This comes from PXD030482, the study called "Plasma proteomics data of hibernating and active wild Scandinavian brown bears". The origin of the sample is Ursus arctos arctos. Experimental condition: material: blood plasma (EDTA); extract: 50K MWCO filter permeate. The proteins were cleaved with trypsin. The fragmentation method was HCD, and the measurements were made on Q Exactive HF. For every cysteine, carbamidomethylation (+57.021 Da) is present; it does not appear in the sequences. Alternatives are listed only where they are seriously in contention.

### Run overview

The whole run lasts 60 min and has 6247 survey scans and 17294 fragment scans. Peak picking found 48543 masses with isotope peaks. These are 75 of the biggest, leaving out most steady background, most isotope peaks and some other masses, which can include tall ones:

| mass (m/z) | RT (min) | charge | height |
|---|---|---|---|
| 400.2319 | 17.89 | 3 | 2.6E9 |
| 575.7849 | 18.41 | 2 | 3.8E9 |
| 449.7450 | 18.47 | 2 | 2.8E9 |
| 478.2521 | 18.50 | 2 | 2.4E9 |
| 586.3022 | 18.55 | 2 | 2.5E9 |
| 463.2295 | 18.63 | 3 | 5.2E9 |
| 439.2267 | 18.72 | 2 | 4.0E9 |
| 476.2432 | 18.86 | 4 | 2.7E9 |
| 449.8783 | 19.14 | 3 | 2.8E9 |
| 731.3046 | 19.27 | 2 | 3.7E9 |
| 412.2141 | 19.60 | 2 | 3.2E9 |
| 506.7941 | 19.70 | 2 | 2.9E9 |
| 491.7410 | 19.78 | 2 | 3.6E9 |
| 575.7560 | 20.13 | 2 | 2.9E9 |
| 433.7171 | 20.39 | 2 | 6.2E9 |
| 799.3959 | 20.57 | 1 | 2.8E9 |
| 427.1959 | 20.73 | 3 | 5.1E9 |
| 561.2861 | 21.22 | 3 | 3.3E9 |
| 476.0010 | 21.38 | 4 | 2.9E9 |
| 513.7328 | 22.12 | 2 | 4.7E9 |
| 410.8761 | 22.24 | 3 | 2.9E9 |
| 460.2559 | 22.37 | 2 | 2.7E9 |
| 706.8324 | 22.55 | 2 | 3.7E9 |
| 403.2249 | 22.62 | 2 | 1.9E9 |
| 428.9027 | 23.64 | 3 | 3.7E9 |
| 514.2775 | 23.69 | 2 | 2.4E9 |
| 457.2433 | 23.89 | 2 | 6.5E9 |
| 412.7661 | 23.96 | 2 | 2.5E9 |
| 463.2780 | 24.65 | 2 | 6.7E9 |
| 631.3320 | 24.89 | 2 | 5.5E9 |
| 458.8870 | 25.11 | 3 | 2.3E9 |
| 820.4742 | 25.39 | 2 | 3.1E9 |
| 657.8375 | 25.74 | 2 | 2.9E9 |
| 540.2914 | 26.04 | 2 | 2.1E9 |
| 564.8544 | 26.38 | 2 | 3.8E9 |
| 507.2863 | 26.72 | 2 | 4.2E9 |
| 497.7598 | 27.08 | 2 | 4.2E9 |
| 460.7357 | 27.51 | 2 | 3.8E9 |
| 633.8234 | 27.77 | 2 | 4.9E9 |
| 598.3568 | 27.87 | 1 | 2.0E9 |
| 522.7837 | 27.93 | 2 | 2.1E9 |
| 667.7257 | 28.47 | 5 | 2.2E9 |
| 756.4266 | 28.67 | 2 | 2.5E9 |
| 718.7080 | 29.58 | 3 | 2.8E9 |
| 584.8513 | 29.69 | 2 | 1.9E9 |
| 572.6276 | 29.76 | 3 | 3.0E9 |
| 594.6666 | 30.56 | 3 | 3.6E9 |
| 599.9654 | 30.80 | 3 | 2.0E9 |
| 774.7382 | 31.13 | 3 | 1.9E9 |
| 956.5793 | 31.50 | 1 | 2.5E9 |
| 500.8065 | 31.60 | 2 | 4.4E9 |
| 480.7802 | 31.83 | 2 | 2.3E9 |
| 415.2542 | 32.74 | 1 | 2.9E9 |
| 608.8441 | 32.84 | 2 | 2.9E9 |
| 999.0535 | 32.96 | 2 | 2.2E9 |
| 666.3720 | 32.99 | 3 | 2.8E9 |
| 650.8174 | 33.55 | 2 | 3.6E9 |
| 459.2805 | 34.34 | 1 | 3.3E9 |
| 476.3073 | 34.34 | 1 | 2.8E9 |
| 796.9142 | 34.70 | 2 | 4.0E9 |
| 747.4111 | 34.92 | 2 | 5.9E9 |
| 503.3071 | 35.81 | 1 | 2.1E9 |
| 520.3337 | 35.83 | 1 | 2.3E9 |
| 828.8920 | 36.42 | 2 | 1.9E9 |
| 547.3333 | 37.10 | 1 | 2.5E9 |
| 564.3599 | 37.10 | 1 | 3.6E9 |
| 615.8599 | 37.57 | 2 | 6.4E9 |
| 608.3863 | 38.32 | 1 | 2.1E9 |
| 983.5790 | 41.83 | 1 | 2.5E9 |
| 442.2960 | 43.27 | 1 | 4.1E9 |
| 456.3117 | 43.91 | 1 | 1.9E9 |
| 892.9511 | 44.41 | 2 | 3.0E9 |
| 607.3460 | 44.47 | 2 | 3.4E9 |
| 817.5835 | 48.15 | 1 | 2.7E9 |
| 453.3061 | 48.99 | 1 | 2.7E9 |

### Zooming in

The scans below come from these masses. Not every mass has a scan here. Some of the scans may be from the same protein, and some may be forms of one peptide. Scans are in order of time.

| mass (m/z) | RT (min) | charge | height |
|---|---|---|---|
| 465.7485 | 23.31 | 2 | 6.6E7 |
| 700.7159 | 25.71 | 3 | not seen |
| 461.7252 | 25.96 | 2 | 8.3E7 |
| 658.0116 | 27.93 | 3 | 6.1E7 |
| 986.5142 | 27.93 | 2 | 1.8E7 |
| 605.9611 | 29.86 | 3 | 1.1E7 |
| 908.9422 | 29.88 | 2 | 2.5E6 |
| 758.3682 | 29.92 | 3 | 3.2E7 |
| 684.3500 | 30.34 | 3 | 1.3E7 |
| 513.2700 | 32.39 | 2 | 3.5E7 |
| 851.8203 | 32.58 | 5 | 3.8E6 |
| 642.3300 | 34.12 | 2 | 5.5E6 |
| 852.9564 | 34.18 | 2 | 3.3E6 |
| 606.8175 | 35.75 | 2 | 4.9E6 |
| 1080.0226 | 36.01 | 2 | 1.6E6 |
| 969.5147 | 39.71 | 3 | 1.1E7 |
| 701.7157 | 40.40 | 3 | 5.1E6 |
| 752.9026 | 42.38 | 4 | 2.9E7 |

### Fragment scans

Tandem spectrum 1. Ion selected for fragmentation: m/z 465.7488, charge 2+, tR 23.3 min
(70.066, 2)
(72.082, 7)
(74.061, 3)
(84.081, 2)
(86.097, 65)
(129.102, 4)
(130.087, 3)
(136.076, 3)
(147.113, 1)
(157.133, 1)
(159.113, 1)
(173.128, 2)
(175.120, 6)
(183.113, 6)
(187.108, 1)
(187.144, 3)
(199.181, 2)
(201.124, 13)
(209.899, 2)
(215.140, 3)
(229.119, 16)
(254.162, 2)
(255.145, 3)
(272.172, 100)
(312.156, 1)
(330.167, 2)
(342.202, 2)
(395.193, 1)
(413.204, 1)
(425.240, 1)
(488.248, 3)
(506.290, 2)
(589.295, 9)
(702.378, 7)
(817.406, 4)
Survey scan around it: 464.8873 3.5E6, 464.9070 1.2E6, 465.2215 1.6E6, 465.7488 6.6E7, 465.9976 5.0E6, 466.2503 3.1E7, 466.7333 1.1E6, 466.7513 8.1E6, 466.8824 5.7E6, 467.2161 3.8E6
Assigned peaks: y1 +R 175.120, y2 +P 272.172, y4 +TD 488.248, y5 +T 589.295, y6 +L 702.378, y7 +D 817.406, b2 +LD 229.119, b3 +L 342.202, y2-H2O 254.162, y2-NH3 255.145, b4-H2O 425.240, a2 201.124, int(LT-CO) 187.144, int(LT) 215.140, int(DLT-H2O) 312.156, int(DLT) 330.167, imm(P) 70.066, imm(T) 74.061, imm(L/I) 86.097
Call: LDLTTDPR
Conf.: 0.99
Protein: Fetuin B (FETUB, A0A452RLE8, Ursus americanus)

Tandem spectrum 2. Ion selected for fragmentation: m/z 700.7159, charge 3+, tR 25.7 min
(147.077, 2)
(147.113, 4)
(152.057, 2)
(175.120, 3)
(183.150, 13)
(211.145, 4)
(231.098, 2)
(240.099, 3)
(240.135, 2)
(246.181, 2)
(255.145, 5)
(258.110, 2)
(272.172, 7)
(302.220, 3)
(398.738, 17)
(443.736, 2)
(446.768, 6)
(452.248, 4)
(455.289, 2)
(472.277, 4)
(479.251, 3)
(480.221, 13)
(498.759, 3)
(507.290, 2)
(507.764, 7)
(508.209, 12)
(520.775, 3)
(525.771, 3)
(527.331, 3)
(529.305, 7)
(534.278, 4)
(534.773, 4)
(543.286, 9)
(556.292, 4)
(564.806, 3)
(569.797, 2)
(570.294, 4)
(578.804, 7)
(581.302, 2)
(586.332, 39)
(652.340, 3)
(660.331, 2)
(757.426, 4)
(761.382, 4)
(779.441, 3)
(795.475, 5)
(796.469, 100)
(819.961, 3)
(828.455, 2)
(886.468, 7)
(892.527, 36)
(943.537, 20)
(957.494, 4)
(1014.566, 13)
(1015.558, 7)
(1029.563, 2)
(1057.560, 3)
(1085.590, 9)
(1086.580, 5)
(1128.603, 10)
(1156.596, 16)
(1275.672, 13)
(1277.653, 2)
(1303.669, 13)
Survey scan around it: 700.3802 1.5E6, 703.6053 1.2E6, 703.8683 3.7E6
Assigned peaks: y1 +R 175.120, y2 +P 272.172, y5 +GTV 529.305, y6 +G 586.332, y8 +PL 796.469, y8^2 398.738, y9 +F 943.537, y9^2 472.277, y10 +A 1014.566, b4 527.331, b6 +TE 757.426, b7 +E 886.468, b7^2 443.736, b8^2 +Q 507.764, b9^2 +A 543.286, b10 +A 1156.596, b10^2 578.804, b11 +F 1303.669, b11^2 652.340, y2-NH3 255.145, y8-NH3 779.441, b8-H2O^2 498.759, b9-H2O^2 534.278, b9-NH3^2 534.773, b10-H2O^2 569.797, b10-NH3^2 570.294, a10 1128.603, a11 1275.672, int(PL-CO) 183.150, int(PL) 211.145, int(ET) 231.098, int(EQ-H2O) 240.099, int(EQ) 258.110
Call: KRLETEEQAAFPLGGTVPR isolated at M+1
Conf.: 0.99
Protein: Amine oxidase (AOC3, A0A384CYK7, Ursus maritimus)

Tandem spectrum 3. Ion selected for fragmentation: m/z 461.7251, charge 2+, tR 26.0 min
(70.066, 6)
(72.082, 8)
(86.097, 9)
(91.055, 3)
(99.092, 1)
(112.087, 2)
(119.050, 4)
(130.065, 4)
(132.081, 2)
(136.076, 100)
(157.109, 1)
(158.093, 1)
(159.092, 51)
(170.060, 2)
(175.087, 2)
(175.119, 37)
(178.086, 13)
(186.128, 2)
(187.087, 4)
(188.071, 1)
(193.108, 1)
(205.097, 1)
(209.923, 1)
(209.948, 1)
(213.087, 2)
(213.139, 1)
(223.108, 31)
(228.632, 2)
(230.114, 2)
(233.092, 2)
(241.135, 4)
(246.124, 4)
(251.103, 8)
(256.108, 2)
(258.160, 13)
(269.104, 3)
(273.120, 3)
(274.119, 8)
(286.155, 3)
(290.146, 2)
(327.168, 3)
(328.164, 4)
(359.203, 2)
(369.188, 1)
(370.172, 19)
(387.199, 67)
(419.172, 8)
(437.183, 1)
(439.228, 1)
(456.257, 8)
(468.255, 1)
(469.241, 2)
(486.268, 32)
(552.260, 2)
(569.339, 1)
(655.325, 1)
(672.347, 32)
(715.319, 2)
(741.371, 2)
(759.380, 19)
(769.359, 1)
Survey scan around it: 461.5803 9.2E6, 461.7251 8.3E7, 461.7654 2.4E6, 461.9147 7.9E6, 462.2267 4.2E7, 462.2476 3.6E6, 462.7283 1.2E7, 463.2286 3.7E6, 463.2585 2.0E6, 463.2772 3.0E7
Assigned peaks: y1 +R 175.119, y2 +D 290.146, y3 +P 387.199, y4 +V 486.268, y5 +W 672.347, y6 +S 759.380, b2 +YS 251.103, b3 +W 437.183, y1-H2O 157.109, y1-NH3 158.093, y2-NH3 273.120, y3-H2O 369.188, y3-NH3 370.172, y4-H2O 468.255, y4-NH3 469.241, y5-NH3 655.325, y5-NH3^2 328.164, y6-H2O 741.371, b2-H2O 233.092, b3-H2O 419.172, a2 223.108, int(PD) 213.087, int(SW-CO) 246.124, int(SW-H2O) 256.108, int(WV-CO) 258.160, int(SW) 274.119, int(WV) 286.155, imm(P) 70.066, imm(V) 72.082, imm(R-NH3) 112.087, imm(Y) 136.076, imm(W) 159.092
Call: YSWVPDR
Conf.: 0.99
Protein: Ig-like domain-containing protein (A0A452TSB7, Ursus maritimus)
Likely co-fragmented peptide: HMPSVYVLPPSR, 3+, precursor 461.58. Ions: b2 269.104, y3 359.203, y4 456.257, b5 552.260, y5 569.339

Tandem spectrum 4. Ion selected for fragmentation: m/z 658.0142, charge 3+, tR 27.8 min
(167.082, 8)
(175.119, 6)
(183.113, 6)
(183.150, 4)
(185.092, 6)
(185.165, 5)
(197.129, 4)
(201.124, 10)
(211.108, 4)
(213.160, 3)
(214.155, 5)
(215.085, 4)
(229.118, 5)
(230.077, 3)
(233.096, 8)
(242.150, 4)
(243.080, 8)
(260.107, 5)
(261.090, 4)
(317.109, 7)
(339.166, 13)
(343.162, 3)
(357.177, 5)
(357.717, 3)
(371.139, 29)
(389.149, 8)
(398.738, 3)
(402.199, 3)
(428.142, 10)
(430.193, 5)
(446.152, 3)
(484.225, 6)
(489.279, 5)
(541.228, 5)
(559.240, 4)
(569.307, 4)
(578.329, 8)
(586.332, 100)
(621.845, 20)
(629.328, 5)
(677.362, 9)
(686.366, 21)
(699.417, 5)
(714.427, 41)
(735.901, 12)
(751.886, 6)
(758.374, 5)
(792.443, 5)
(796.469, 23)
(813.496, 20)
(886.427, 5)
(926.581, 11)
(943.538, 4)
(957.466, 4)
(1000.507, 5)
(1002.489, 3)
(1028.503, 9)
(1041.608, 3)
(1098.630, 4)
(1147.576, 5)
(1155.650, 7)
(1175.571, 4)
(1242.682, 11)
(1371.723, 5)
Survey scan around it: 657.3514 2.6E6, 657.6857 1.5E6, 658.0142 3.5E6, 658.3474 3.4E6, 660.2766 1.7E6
Assigned peaks: y1 +R 175.119, y6 586.332, y7 +L 699.417, y8 +P 796.469, y8^2 398.738, y9 +F 943.538, b5 629.328, b6 +E 758.374, b7 +Q 886.427, b8 +A 957.466, b9 +A 1028.503, b10 +F 1175.571, y6-NH3 569.307, a9 1000.507, a10 1147.576
Call: RLETEEQAAFPLGGTVPR isolated at M+1
Conf.: 0.99
Protein: Amine oxidase (AOC3, A0A384CYK7, Ursus maritimus)

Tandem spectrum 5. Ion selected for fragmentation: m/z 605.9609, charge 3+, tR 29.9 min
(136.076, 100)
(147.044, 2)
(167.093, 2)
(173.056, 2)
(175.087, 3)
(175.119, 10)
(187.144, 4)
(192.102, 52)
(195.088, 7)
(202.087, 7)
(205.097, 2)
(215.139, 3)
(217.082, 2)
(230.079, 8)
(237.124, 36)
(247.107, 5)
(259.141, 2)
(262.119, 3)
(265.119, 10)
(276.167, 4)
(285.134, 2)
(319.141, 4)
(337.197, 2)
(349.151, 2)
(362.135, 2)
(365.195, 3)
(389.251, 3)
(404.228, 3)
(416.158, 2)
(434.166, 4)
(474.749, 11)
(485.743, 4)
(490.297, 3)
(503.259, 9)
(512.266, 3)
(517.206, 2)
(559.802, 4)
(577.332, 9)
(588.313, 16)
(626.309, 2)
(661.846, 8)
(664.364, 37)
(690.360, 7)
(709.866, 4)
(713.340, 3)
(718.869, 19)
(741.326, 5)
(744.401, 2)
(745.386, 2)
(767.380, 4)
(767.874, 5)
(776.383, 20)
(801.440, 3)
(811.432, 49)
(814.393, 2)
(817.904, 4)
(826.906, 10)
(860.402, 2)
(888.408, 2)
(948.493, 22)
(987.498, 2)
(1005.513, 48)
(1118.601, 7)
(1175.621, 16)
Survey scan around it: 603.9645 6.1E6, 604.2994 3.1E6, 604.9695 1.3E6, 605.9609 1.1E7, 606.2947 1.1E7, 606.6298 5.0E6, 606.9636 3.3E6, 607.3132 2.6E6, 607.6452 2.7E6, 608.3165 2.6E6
Assigned peaks: y1 +R 175.119, y2 +T 276.167, y3 +L 389.251, y4 +T 490.297, y5 +S 577.332, y6 +S 664.364, y7 +F 811.432, y8 +H 948.493, y8^2 474.749, y9 +G 1005.513, y9^2 503.259, y10 +L 1118.601, y10^2 559.802, y11 +G 1175.621, y11^2 588.313, y12^2 +F 661.846, y13^2 +G 690.360, y14^2 +G 718.869, y15^2 +D 776.383, y16^2 +T 826.906, b2 +YT 265.119, y2-NH3 259.141, y9-H2O 987.498, y14-H2O^2 709.866, y15-H2O^2 767.380, y15-NH3^2 767.874, y16-H2O^2 817.904, b2-H2O 247.107, b3-H2O 362.135, a2 237.124, int(GH-CO) 167.093, int(DG) 173.056, int(TL-CO) 187.144, int(GH) 195.088, int(GF) 205.097, int(TL) 215.139, int(TD) 217.082, int(DGG) 230.079, int(GGF) 262.119, int(HF) 285.134, int(GGFG) 319.141, int(GLGH) 365.195, imm(Y) 136.076
Call: YTDGGFGLGHFSSTLTR
Conf.: 0.99
Protein: Amine oxidase (AOC3, A0A384CYK7, Ursus maritimus)

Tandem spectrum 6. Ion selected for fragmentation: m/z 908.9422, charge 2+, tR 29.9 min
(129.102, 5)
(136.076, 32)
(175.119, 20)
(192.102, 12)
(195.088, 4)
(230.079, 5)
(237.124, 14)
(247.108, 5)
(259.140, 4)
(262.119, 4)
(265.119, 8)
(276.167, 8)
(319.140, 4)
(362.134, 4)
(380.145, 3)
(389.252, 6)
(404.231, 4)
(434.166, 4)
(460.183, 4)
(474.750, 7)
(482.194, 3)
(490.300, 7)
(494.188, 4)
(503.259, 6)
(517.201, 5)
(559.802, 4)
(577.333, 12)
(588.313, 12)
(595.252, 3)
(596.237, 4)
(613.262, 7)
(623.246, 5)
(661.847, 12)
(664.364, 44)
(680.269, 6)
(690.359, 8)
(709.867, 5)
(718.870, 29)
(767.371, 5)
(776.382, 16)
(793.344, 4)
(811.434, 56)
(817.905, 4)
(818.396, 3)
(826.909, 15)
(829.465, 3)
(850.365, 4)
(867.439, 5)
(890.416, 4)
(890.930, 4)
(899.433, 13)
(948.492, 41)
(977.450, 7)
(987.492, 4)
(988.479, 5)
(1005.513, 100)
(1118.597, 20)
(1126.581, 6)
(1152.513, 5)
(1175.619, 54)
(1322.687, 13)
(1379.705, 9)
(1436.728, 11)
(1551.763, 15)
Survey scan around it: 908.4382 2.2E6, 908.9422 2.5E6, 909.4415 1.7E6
Assigned peaks: y1 +R 175.119, y2 +T 276.167, y3 +L 389.252, y4 +T 490.300, y5 +S 577.333, y6 +S 664.364, y7 +F 811.434, y8 +H 948.492, y8^2 474.750, y9 +G 1005.513, y9^2 503.259, y10 +L 1118.597, y10^2 559.802, y11 +G 1175.619, y11^2 588.313, y12 +F 1322.687, y12^2 661.847, y13 +G 1379.705, y13^2 690.359, y14 +G 1436.728, y14^2 718.870, y15 +D 1551.763, y15^2 776.382, y16^2 +T 826.909, b2 +YT 265.119, b3 +D 380.145, b5 +GG 494.188, b11 1152.513, y2-NH3 259.140, y9-NH3 988.479, y14-H2O^2 709.867, y15-H2O^2 767.371, y16-H2O^2 817.905, y16-NH3^2 818.396, b2-H2O 247.108, b3-H2O 362.134, b6-H2O 623.246, b7-H2O 680.269, a2 237.124, parent-H2O^2 899.433, int(GH) 195.088, int(DGG) 230.079, int(GGF) 262.119, int(GGFG) 319.140, imm(Y) 136.076
Call: YTDGGFGLGHFSSTLTR isolated at M+1
Conf.: 0.99
Protein: Amine oxidase (AOC3, A0A384CYK7, Ursus maritimus)

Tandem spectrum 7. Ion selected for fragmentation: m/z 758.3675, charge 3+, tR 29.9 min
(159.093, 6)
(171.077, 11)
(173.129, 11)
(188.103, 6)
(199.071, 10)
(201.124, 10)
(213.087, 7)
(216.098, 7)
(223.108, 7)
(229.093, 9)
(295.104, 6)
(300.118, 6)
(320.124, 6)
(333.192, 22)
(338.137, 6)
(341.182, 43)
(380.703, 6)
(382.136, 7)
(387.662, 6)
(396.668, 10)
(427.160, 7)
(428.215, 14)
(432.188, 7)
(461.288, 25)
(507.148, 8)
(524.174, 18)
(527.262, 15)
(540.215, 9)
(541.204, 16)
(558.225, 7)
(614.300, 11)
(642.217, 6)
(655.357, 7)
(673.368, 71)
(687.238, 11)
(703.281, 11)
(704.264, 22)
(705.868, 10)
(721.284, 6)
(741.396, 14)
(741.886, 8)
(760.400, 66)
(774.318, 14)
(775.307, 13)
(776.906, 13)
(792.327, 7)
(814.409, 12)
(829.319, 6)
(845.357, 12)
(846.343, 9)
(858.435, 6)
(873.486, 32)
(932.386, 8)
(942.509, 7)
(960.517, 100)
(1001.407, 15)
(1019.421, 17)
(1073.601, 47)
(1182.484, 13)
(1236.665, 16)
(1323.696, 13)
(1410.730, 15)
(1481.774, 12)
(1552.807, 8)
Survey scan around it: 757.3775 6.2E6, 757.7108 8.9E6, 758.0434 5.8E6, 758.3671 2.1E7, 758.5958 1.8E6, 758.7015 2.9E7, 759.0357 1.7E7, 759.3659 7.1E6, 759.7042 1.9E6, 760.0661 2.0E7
Assigned peaks: y2 +WK 333.192, y3 +K 461.288, y5 +PD 673.368, y6 +S 760.400, y6^2 380.703, y7 +L 873.486, y8 +S 960.517, y9 +L 1073.601, y10 +Y 1236.665, y11 +S 1323.696, y12 +S 1410.730, y12^2 705.868, y13 +A 1481.774, y14 +A 1552.807, y14^2 776.906, y15^2 +Y 858.435, b2 +QS 216.098, b5 +NNN 558.225, b6 +Y 721.284, b7 +A 792.327, y5-H2O 655.357, y8-H2O 942.509, b2-NH3 199.071, b4-NH3 427.160, b5-H2O 540.215, b5-NH3 541.204, b6-H2O 703.281, b6-NH3 704.264, b7-H2O 774.318, b7-NH3 775.307, b8-H2O 845.357, b8-NH3 846.343, b9-H2O 932.386, b10-H2O 1019.421, b11-H2O 1182.484, a2 188.103, int(LS-CO) 173.129, int(LS) 201.124, int(PD) 213.087, int(NN) 229.093, int(SPD) 300.118, int(SSY-H2O) 320.124, int(SSY) 338.137, int(PDK) 341.182, int(SPDK) 428.215, int(PDKW) 527.262, imm(W) 159.093
Call: QSNNNYAASSYLSLSPDKWK
Conf.: 0.75
Could also be: another sequence or form, 0.25

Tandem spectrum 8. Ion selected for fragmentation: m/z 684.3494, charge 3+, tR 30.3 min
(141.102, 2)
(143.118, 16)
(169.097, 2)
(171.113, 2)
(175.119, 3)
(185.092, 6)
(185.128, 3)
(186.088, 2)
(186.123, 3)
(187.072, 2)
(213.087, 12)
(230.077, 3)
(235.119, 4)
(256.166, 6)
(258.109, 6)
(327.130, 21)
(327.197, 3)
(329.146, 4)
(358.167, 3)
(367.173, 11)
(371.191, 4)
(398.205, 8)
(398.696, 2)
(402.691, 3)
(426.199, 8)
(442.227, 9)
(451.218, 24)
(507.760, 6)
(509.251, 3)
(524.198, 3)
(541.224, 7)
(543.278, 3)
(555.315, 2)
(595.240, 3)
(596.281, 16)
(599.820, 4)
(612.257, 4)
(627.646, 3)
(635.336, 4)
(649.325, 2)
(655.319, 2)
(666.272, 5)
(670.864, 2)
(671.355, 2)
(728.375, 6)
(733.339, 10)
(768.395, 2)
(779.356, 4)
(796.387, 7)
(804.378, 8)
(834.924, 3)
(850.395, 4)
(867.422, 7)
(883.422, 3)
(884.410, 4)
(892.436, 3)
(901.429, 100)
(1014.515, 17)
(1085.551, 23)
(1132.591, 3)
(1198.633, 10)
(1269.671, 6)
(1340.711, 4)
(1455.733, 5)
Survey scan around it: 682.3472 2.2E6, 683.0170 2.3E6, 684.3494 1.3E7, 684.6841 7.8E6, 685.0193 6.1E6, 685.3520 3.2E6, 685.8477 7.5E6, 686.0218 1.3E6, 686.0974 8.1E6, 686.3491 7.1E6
Assigned peaks: y1 +R 175.119, y4 +YNG 509.251, y5 +S 596.281, y6 +H 733.339, y6^2 367.173, y7 +A 804.378, y7^2 402.691, y8 +P 901.429, y8^2 451.218, y9 +L 1014.515, y9^2 507.760, y10 +A 1085.551, y10^2 543.278, y11 +L 1198.633, y11^2 599.820, y12 +A 1269.671, y12^2 635.336, y13 +A 1340.711, y13^2 670.864, y16^2 +NVD 834.924, y17^2 +D 892.436, y18^3 +P 627.646, b2 +GI 171.113, y6-H2O^2 358.167, y8-H2O 883.422, y8-NH3 884.410, b12-H2O 1132.591, a2 143.118, int(PA-CO) 141.102, int(PA) 169.097, int(PD-CO) 185.092, int(AL) 185.128, int(DA) 187.072, int(PD) 213.087, int(DN) 230.077, int(AAL) 256.166, int(DAA) 258.109, int(PDN) 327.130, int(DNV) 329.146, int(DAAL) 371.191, int(PDNV) 426.199, int(PDNVD) 541.224
Call: GIPDNVDAALALPAHSYNGR
Conf.: 0.99
Protein: Vitronectin (VTN, A0A384CFD0, Ursus maritimus)

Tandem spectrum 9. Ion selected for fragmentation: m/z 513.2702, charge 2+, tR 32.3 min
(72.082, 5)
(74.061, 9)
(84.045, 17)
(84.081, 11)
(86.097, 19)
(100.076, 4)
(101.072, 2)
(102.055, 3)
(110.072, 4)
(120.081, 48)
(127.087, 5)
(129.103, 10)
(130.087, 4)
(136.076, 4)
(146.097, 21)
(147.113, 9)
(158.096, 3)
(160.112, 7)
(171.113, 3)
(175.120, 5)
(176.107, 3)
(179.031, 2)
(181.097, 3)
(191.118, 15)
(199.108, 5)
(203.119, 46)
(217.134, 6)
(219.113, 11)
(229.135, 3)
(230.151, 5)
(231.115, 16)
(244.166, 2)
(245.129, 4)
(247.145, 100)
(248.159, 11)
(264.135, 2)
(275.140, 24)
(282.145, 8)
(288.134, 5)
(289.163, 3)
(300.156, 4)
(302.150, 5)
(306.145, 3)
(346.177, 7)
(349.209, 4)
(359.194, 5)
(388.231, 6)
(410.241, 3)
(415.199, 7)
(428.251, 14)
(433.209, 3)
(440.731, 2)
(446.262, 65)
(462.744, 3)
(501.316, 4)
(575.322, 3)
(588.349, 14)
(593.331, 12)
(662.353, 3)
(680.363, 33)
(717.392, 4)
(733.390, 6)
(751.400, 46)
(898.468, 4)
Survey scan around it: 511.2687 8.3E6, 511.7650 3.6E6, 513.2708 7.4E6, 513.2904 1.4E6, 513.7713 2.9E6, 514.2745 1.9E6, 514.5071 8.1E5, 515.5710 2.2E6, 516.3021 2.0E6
Assigned peaks: y1 +K 147.113, y2 +T 248.159, y3 +T 349.209, y4 +P 446.262, y5 +F 593.331, y6 +S 680.363, y7 +A 751.400, y8 +F 898.468, b2 +(+26.02)-TF 275.140, b3 +A 346.177, b4 +S 433.209, y1-H2O 129.103, y1-NH3 130.087, y2-H2O 230.151, y4-H2O 428.251, y5-H2O 575.322, y6-H2O 662.353, y7-H2O 733.390, y8-H2O^2 440.731, b4-H2O 415.199, a1 100.076, a2 247.145, int(PT-CO) 171.113, int(PT-H2O) 181.097, int(FA-CO) 191.118, int(PT) 199.108, int(FP-CO) 217.134, int(FA) 219.113, int(FP) 245.129, int(PTT-H2O) 282.145, int(FAS-H2O) 288.134, int(PTT) 300.156, int(FAS) 306.145, imm(T) 74.061, imm(K-NH3) 84.081, imm(F) 120.081
Call: (+26.02)-TFASFPTTK
Conf.: 0.85
Could also be: another sequence or form, 0.15
Protein: Hemoglobin subunit alpha (HBA, P68235, Ursus maritimus) (or a close relative)

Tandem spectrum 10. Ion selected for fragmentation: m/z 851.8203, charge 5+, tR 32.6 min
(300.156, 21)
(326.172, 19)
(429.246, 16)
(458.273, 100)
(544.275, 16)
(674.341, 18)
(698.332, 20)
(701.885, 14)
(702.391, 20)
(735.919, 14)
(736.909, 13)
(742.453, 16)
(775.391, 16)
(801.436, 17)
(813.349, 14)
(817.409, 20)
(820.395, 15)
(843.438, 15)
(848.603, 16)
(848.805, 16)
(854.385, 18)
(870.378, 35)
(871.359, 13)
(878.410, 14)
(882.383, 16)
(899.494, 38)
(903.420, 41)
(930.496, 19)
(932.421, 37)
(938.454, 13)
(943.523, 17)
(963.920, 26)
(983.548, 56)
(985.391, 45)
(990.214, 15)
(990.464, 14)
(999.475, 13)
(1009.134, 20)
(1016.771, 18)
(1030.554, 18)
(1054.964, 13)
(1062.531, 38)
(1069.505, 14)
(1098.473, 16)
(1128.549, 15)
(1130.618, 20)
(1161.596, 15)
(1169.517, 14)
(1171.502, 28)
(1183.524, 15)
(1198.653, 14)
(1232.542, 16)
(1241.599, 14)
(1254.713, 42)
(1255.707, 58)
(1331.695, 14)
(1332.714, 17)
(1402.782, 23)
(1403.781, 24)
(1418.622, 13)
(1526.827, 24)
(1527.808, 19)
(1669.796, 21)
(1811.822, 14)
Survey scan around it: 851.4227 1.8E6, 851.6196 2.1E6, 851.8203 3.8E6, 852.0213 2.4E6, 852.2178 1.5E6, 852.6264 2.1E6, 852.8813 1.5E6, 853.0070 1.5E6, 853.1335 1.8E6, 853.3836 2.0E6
Assigned peaks: y6 702.391, y7 +D 817.409, y8 +L 930.496, y11 +PVK 1254.713, y13^2 +AF 736.909, y14^2 +E 801.436, y16^2 +PV 899.494, b18^2 999.475, b11-NH3 1183.524, b18-H2O^2 990.464, b19-NH3^2 1054.964, y11 iso1 1255.707
Call: GSVQCLPDLDDEKKPEDAQENSPVEAFPVKLDLTTDPR isolated at M+2
Conf.: 0.55
Could also be: another sequence or form, 0.45
Protein: Fetuin B (FETUB, A0A452RLE8, Ursus americanus), if the peptide is right

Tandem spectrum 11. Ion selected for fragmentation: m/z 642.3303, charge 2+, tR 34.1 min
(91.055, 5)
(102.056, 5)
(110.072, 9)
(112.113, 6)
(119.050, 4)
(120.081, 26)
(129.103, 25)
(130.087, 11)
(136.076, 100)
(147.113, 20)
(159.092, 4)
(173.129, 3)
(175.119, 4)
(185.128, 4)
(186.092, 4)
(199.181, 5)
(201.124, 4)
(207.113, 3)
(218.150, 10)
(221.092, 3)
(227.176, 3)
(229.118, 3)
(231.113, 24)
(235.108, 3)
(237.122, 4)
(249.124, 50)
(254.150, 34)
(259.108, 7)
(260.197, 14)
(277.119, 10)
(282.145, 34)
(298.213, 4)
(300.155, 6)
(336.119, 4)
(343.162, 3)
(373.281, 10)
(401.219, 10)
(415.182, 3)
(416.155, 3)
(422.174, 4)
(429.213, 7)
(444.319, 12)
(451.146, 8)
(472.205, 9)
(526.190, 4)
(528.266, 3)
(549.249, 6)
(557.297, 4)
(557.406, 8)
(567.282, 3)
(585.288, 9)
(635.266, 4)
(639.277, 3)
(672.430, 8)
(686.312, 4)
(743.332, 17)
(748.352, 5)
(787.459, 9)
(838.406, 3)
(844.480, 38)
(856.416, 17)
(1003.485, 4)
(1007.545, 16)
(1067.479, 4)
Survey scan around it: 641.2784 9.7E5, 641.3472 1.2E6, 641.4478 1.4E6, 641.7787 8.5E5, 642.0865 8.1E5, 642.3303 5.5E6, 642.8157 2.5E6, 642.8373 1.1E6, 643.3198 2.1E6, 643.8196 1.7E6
Assigned peaks: y1 +K 147.113, y2 +L 260.197, y3 +L 373.281, y4 +A 444.319, y5 +I 557.406, y6 +D 672.430, y7 +D 787.459, y8 +G 844.480, y9 +Y 1007.545, b2 +EF 277.119, y1-H2O 129.103, y1-NH3 130.087, b2-H2O 259.108, b3-H2O 422.174, a1 102.056, a2 249.124, int(IA) 185.128, int(LL-CO) 199.181, int(DI-CO) 201.124, int(YG) 221.092, int(LL) 227.176, int(DI) 229.118, int(IAL) 298.213, int(DIA) 300.155, int(YGD) 336.119, int(DDIA) 415.182, int(YGDD) 451.146, imm(F) 120.081, imm(Y) 136.076
Call: EFYGDDIALLK
Conf.: 0.99
Protein: Complement C2 (C2, A0A452SHH9, Ursus americanus)

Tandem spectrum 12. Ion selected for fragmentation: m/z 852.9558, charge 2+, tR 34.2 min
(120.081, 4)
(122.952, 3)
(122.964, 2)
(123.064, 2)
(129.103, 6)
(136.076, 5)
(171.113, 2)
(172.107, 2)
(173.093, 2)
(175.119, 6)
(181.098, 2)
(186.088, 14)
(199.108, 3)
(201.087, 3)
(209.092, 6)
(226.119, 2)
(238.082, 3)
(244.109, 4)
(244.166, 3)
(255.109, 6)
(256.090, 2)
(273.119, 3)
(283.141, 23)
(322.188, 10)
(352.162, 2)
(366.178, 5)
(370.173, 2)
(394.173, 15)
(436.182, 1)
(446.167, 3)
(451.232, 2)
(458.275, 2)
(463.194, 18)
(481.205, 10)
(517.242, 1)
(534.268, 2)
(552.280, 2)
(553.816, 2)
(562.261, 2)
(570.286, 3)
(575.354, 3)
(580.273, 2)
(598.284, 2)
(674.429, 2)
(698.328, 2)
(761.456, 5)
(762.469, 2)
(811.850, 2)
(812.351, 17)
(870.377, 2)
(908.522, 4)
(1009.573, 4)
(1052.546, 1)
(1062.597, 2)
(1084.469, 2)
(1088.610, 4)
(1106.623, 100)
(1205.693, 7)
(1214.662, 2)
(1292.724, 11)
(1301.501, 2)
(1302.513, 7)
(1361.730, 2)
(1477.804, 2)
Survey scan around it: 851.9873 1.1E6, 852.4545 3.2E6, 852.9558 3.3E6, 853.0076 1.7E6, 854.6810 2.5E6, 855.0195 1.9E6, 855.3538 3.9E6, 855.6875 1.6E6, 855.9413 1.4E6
Assigned peaks: y1 +R 175.119, y5 575.354, y7 +SV 761.456, y8 +F 908.522, y9 +T 1009.573, y10 +P 1106.623, y10^2 553.816, y11 +V 1205.693, y12 +S 1292.724, y14 +GQ 1477.804, b6 598.284, y10-H2O 1088.610, b2-H2O 209.092, b4-H2O 394.173, b5-H2O 481.205, b6-H2O 580.273, a2 199.108, a6 570.286, int(GQ) 186.088, int(GQS-H2O) 255.109, int(GQS) 273.119, int(PGQ) 283.141, int(PGQS) 370.173, imm(F) 120.081
Call: EPGQSVPTFSVTSVLR isolated at M+1
Conf.: 0.99
Protein: Ig-like domain-containing protein (A0A452QNL4, Ursus americanus)

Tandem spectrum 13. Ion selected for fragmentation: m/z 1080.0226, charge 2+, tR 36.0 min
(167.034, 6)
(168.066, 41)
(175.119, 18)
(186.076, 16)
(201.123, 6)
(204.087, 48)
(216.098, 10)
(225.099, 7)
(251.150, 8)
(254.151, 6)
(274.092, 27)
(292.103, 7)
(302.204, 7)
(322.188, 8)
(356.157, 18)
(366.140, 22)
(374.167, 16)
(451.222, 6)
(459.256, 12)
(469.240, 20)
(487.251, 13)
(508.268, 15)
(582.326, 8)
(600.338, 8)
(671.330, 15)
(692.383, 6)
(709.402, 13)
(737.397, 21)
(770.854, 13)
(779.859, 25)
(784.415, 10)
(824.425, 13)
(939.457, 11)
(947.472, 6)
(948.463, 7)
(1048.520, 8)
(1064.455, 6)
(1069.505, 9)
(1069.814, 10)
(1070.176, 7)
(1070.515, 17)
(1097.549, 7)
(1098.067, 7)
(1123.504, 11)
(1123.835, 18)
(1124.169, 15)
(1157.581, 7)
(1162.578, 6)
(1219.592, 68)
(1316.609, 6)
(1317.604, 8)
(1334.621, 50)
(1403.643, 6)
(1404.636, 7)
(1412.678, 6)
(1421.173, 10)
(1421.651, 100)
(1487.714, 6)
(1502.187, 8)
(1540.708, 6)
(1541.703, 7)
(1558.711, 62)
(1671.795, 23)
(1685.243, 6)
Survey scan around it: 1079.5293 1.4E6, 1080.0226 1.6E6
Assigned peaks: y1 +R 175.119, y2 +F 322.188, y3 +W 508.268, y4 +Y 671.330, y5 +L 784.415, y6 +Y 947.472, y7 +T 1048.520, y8 +N 1162.578, y9 +G 1219.592, y10 +N(+0.98) 1334.621, y11 +S 1421.651, y12 +H 1558.711, y12^2 779.859, y13 +L 1671.795, b4 374.167, b5 +L 487.251, b6 +L 600.338, b7 +H 737.397, b8 +S 824.425, b9 +N(+0.98) 939.457, b14 1487.714, y10-H2O 1316.609, y10-NH3 1317.604, y11-H2O 1403.643, y11-NH3 1404.636, y12-H2O 1540.708, y12-H2O^2 770.854, b4-H2O 356.157, b5-H2O 469.240, b6-H2O 582.326, a5 459.256, a7 709.402, parent-H2O^2 1070.515, int(SL) 201.123, int(SQ) 216.098, int(HS) 225.099, int(LH) 251.150, y12-H2O iso1 1541.703
Call: ASQSLLHSN(+0.98)GNTYLYWFR isolated at M+1
Conf.: 0.90
Protein: Ig-like domain-containing protein (A0A452TSB7, Ursus maritimus)

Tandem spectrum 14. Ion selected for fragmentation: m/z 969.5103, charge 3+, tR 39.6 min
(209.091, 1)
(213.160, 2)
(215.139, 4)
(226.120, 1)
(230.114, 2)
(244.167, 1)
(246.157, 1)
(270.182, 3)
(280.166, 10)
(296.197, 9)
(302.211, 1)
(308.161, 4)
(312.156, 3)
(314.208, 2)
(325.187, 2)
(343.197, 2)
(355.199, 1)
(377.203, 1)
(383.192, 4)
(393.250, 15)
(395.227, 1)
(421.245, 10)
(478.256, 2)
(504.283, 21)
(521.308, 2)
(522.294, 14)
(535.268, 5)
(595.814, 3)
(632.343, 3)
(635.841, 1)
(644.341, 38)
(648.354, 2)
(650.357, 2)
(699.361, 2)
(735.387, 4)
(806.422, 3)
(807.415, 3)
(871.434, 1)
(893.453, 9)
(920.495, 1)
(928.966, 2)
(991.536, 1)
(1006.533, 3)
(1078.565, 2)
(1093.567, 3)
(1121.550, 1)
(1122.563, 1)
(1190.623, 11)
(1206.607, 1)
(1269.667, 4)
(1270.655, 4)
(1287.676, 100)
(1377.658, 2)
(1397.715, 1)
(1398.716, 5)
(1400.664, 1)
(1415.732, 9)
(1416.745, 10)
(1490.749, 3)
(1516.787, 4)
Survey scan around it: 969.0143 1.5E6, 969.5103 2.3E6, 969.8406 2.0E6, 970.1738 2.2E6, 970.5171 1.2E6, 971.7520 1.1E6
Assigned peaks: y7 807.415, y8 +L 920.495, y9 +A 991.536, y10 +S 1078.565, b3 +(+26.02)-VAD 312.156, b4 +A 383.192, b14 1377.658, b15 +L 1490.749, a4 355.199
Call: (+26.02)-VADALTTAAGHLDDLPGALSALSDLHAHK
Conf.: 0.30
Could also be: another sequence or form, 0.70
Protein: Hemoglobin subunit alpha (HBA, P68235, Ursus maritimus) (or a close relative), if the peptide is right

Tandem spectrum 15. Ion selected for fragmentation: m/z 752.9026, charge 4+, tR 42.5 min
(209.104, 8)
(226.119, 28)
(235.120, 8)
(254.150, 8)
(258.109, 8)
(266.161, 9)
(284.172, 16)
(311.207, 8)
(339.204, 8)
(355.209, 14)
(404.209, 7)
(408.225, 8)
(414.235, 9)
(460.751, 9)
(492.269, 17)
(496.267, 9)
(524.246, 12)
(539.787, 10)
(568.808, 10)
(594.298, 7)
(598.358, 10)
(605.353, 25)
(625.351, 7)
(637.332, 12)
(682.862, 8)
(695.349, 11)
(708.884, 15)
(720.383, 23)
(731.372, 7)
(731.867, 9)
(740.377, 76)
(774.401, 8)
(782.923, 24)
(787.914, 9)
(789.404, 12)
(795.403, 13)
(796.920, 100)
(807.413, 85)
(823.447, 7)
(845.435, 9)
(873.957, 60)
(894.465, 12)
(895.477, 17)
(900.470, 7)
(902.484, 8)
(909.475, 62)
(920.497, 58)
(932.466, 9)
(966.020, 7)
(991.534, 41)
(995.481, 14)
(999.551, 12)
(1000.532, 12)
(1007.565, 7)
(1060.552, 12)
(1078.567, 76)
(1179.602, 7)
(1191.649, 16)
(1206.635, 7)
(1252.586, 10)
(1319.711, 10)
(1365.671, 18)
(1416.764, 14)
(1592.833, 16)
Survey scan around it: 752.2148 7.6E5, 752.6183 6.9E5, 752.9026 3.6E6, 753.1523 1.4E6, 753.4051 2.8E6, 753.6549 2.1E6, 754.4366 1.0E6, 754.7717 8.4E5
Assigned peaks: y2 +HK 284.172, y3 +A 355.209, y4 +H 492.269, y5 +L 605.353, y6 +D 720.383, y7 +S 807.413, y7^2 404.209, y8 +L 920.497, y8^2 460.751, y9 +A 991.534, y9^2 496.267, y10 +S 1078.567, y10^2 539.787, y11 +L 1191.649, y13 +GA 1319.711, y14 +P 1416.764, y14^2 708.884, b4 414.235, b6 +AL 598.358, b11 999.551, b12^2 +H 568.808, b13^2 +L 625.351, b14^2 +D 682.862, b15^2 +D 740.377, b16 +L 1592.833, b16^2 796.920, b18^2 +PG 873.957, b19^2 +A 909.475, b20^2 +L 966.020, y2-H2O 266.161, y7-H2O 789.404, y8-H2O 902.484, y10-H2O 1060.552, b15-H2O^2 731.372, b15-NH3^2 731.867, b16-H2O^2 787.914, b19-H2O^2 900.470, b21-H2O^2 1000.532, int(HA) 209.104, int(PGA) 226.119, int(ADA) 258.109, int(LPGA) 339.204
Call: KVADALTTAAGHLDDLPGALSALSDLHAHK
Conf.: 0.99
Protein: Hemoglobin subunit alpha (HBA, P68235, Ursus maritimus) (or a close relative)

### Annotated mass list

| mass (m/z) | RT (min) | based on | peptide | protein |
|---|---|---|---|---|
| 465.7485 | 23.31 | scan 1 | LDLTTDPR | FETUB |
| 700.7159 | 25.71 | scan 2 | KRLETEEQAAFPLGGTVPR isolated at M+1 | AOC3 |
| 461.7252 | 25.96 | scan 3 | YSWVPDR | Ig-like domain-containing protein (A0A452TSB7) |
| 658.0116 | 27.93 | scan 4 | RLETEEQAAFPLGGTVPR isolated at M+1 | AOC3 |
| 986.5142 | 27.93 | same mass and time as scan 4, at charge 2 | RLETEEQAAFPLGGTVPR isolated at M+1 | AOC3 |
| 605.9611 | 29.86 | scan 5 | YTDGGFGLGHFSSTLTR | AOC3 |
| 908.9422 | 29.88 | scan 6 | YTDGGFGLGHFSSTLTR isolated at M+1 | AOC3 |
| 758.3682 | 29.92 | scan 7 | QSNNNYAASSYLSLSPDKWK (uncertain) | - |
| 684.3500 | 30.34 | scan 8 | GIPDNVDAALALPAHSYNGR | VTN |
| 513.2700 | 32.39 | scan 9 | (+26.02)-TFASFPTTK | HBA (or a close relative) |
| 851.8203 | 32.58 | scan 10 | GSVQCLPDLDDEKKPEDAQENSPVEAFPVKLDLTTDPR isolated at M+2 (uncertain) | FETUB, if the peptide is right |
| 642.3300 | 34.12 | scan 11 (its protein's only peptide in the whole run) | EFYGDDIALLK | Complement C2 (A0A452SHH9) (rests on one peptide) |
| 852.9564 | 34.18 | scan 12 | EPGQSVPTFSVTSVLR isolated at M+1 | Ig-like domain-containing protein (A0A452QNL4) |
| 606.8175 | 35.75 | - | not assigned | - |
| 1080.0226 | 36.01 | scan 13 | ASQSLLHSN(+0.98)GNTYLYWFR isolated at M+1 | Ig-like domain-containing protein (A0A452TSB7) |
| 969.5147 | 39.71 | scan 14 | (+26.02)-VADALTTAAGHLDDLPGALSALSDLHAHK (only a guess) | HBA (or a close relative), if the peptide is right |
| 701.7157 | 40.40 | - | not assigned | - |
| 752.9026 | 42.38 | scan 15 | KVADALTTAAGHLDDLPGALSALSDLHAHK | HBA (or a close relative) |

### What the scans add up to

- Scans 2, 4, 5 and 6: 3 peptides of Amine oxidase (AOC3, A0A384CYK7, Ursus maritimus). These scans cover residues 381-397 and 564-582 of its 760 residues.
- Scans 3 and 13: 2 peptides of Ig-like domain-containing protein (A0A452TSB7, Ursus maritimus). These scans cover residues 45-62 and 80-86 of its 151 residues.
- Scans 9 and 15: 2 peptides of Hemoglobin subunit alpha (HBA, P68235, Ursus maritimus). These scans cover residues 33-41 and 62-91 of its 142 residues. Scan 14 may belong here too.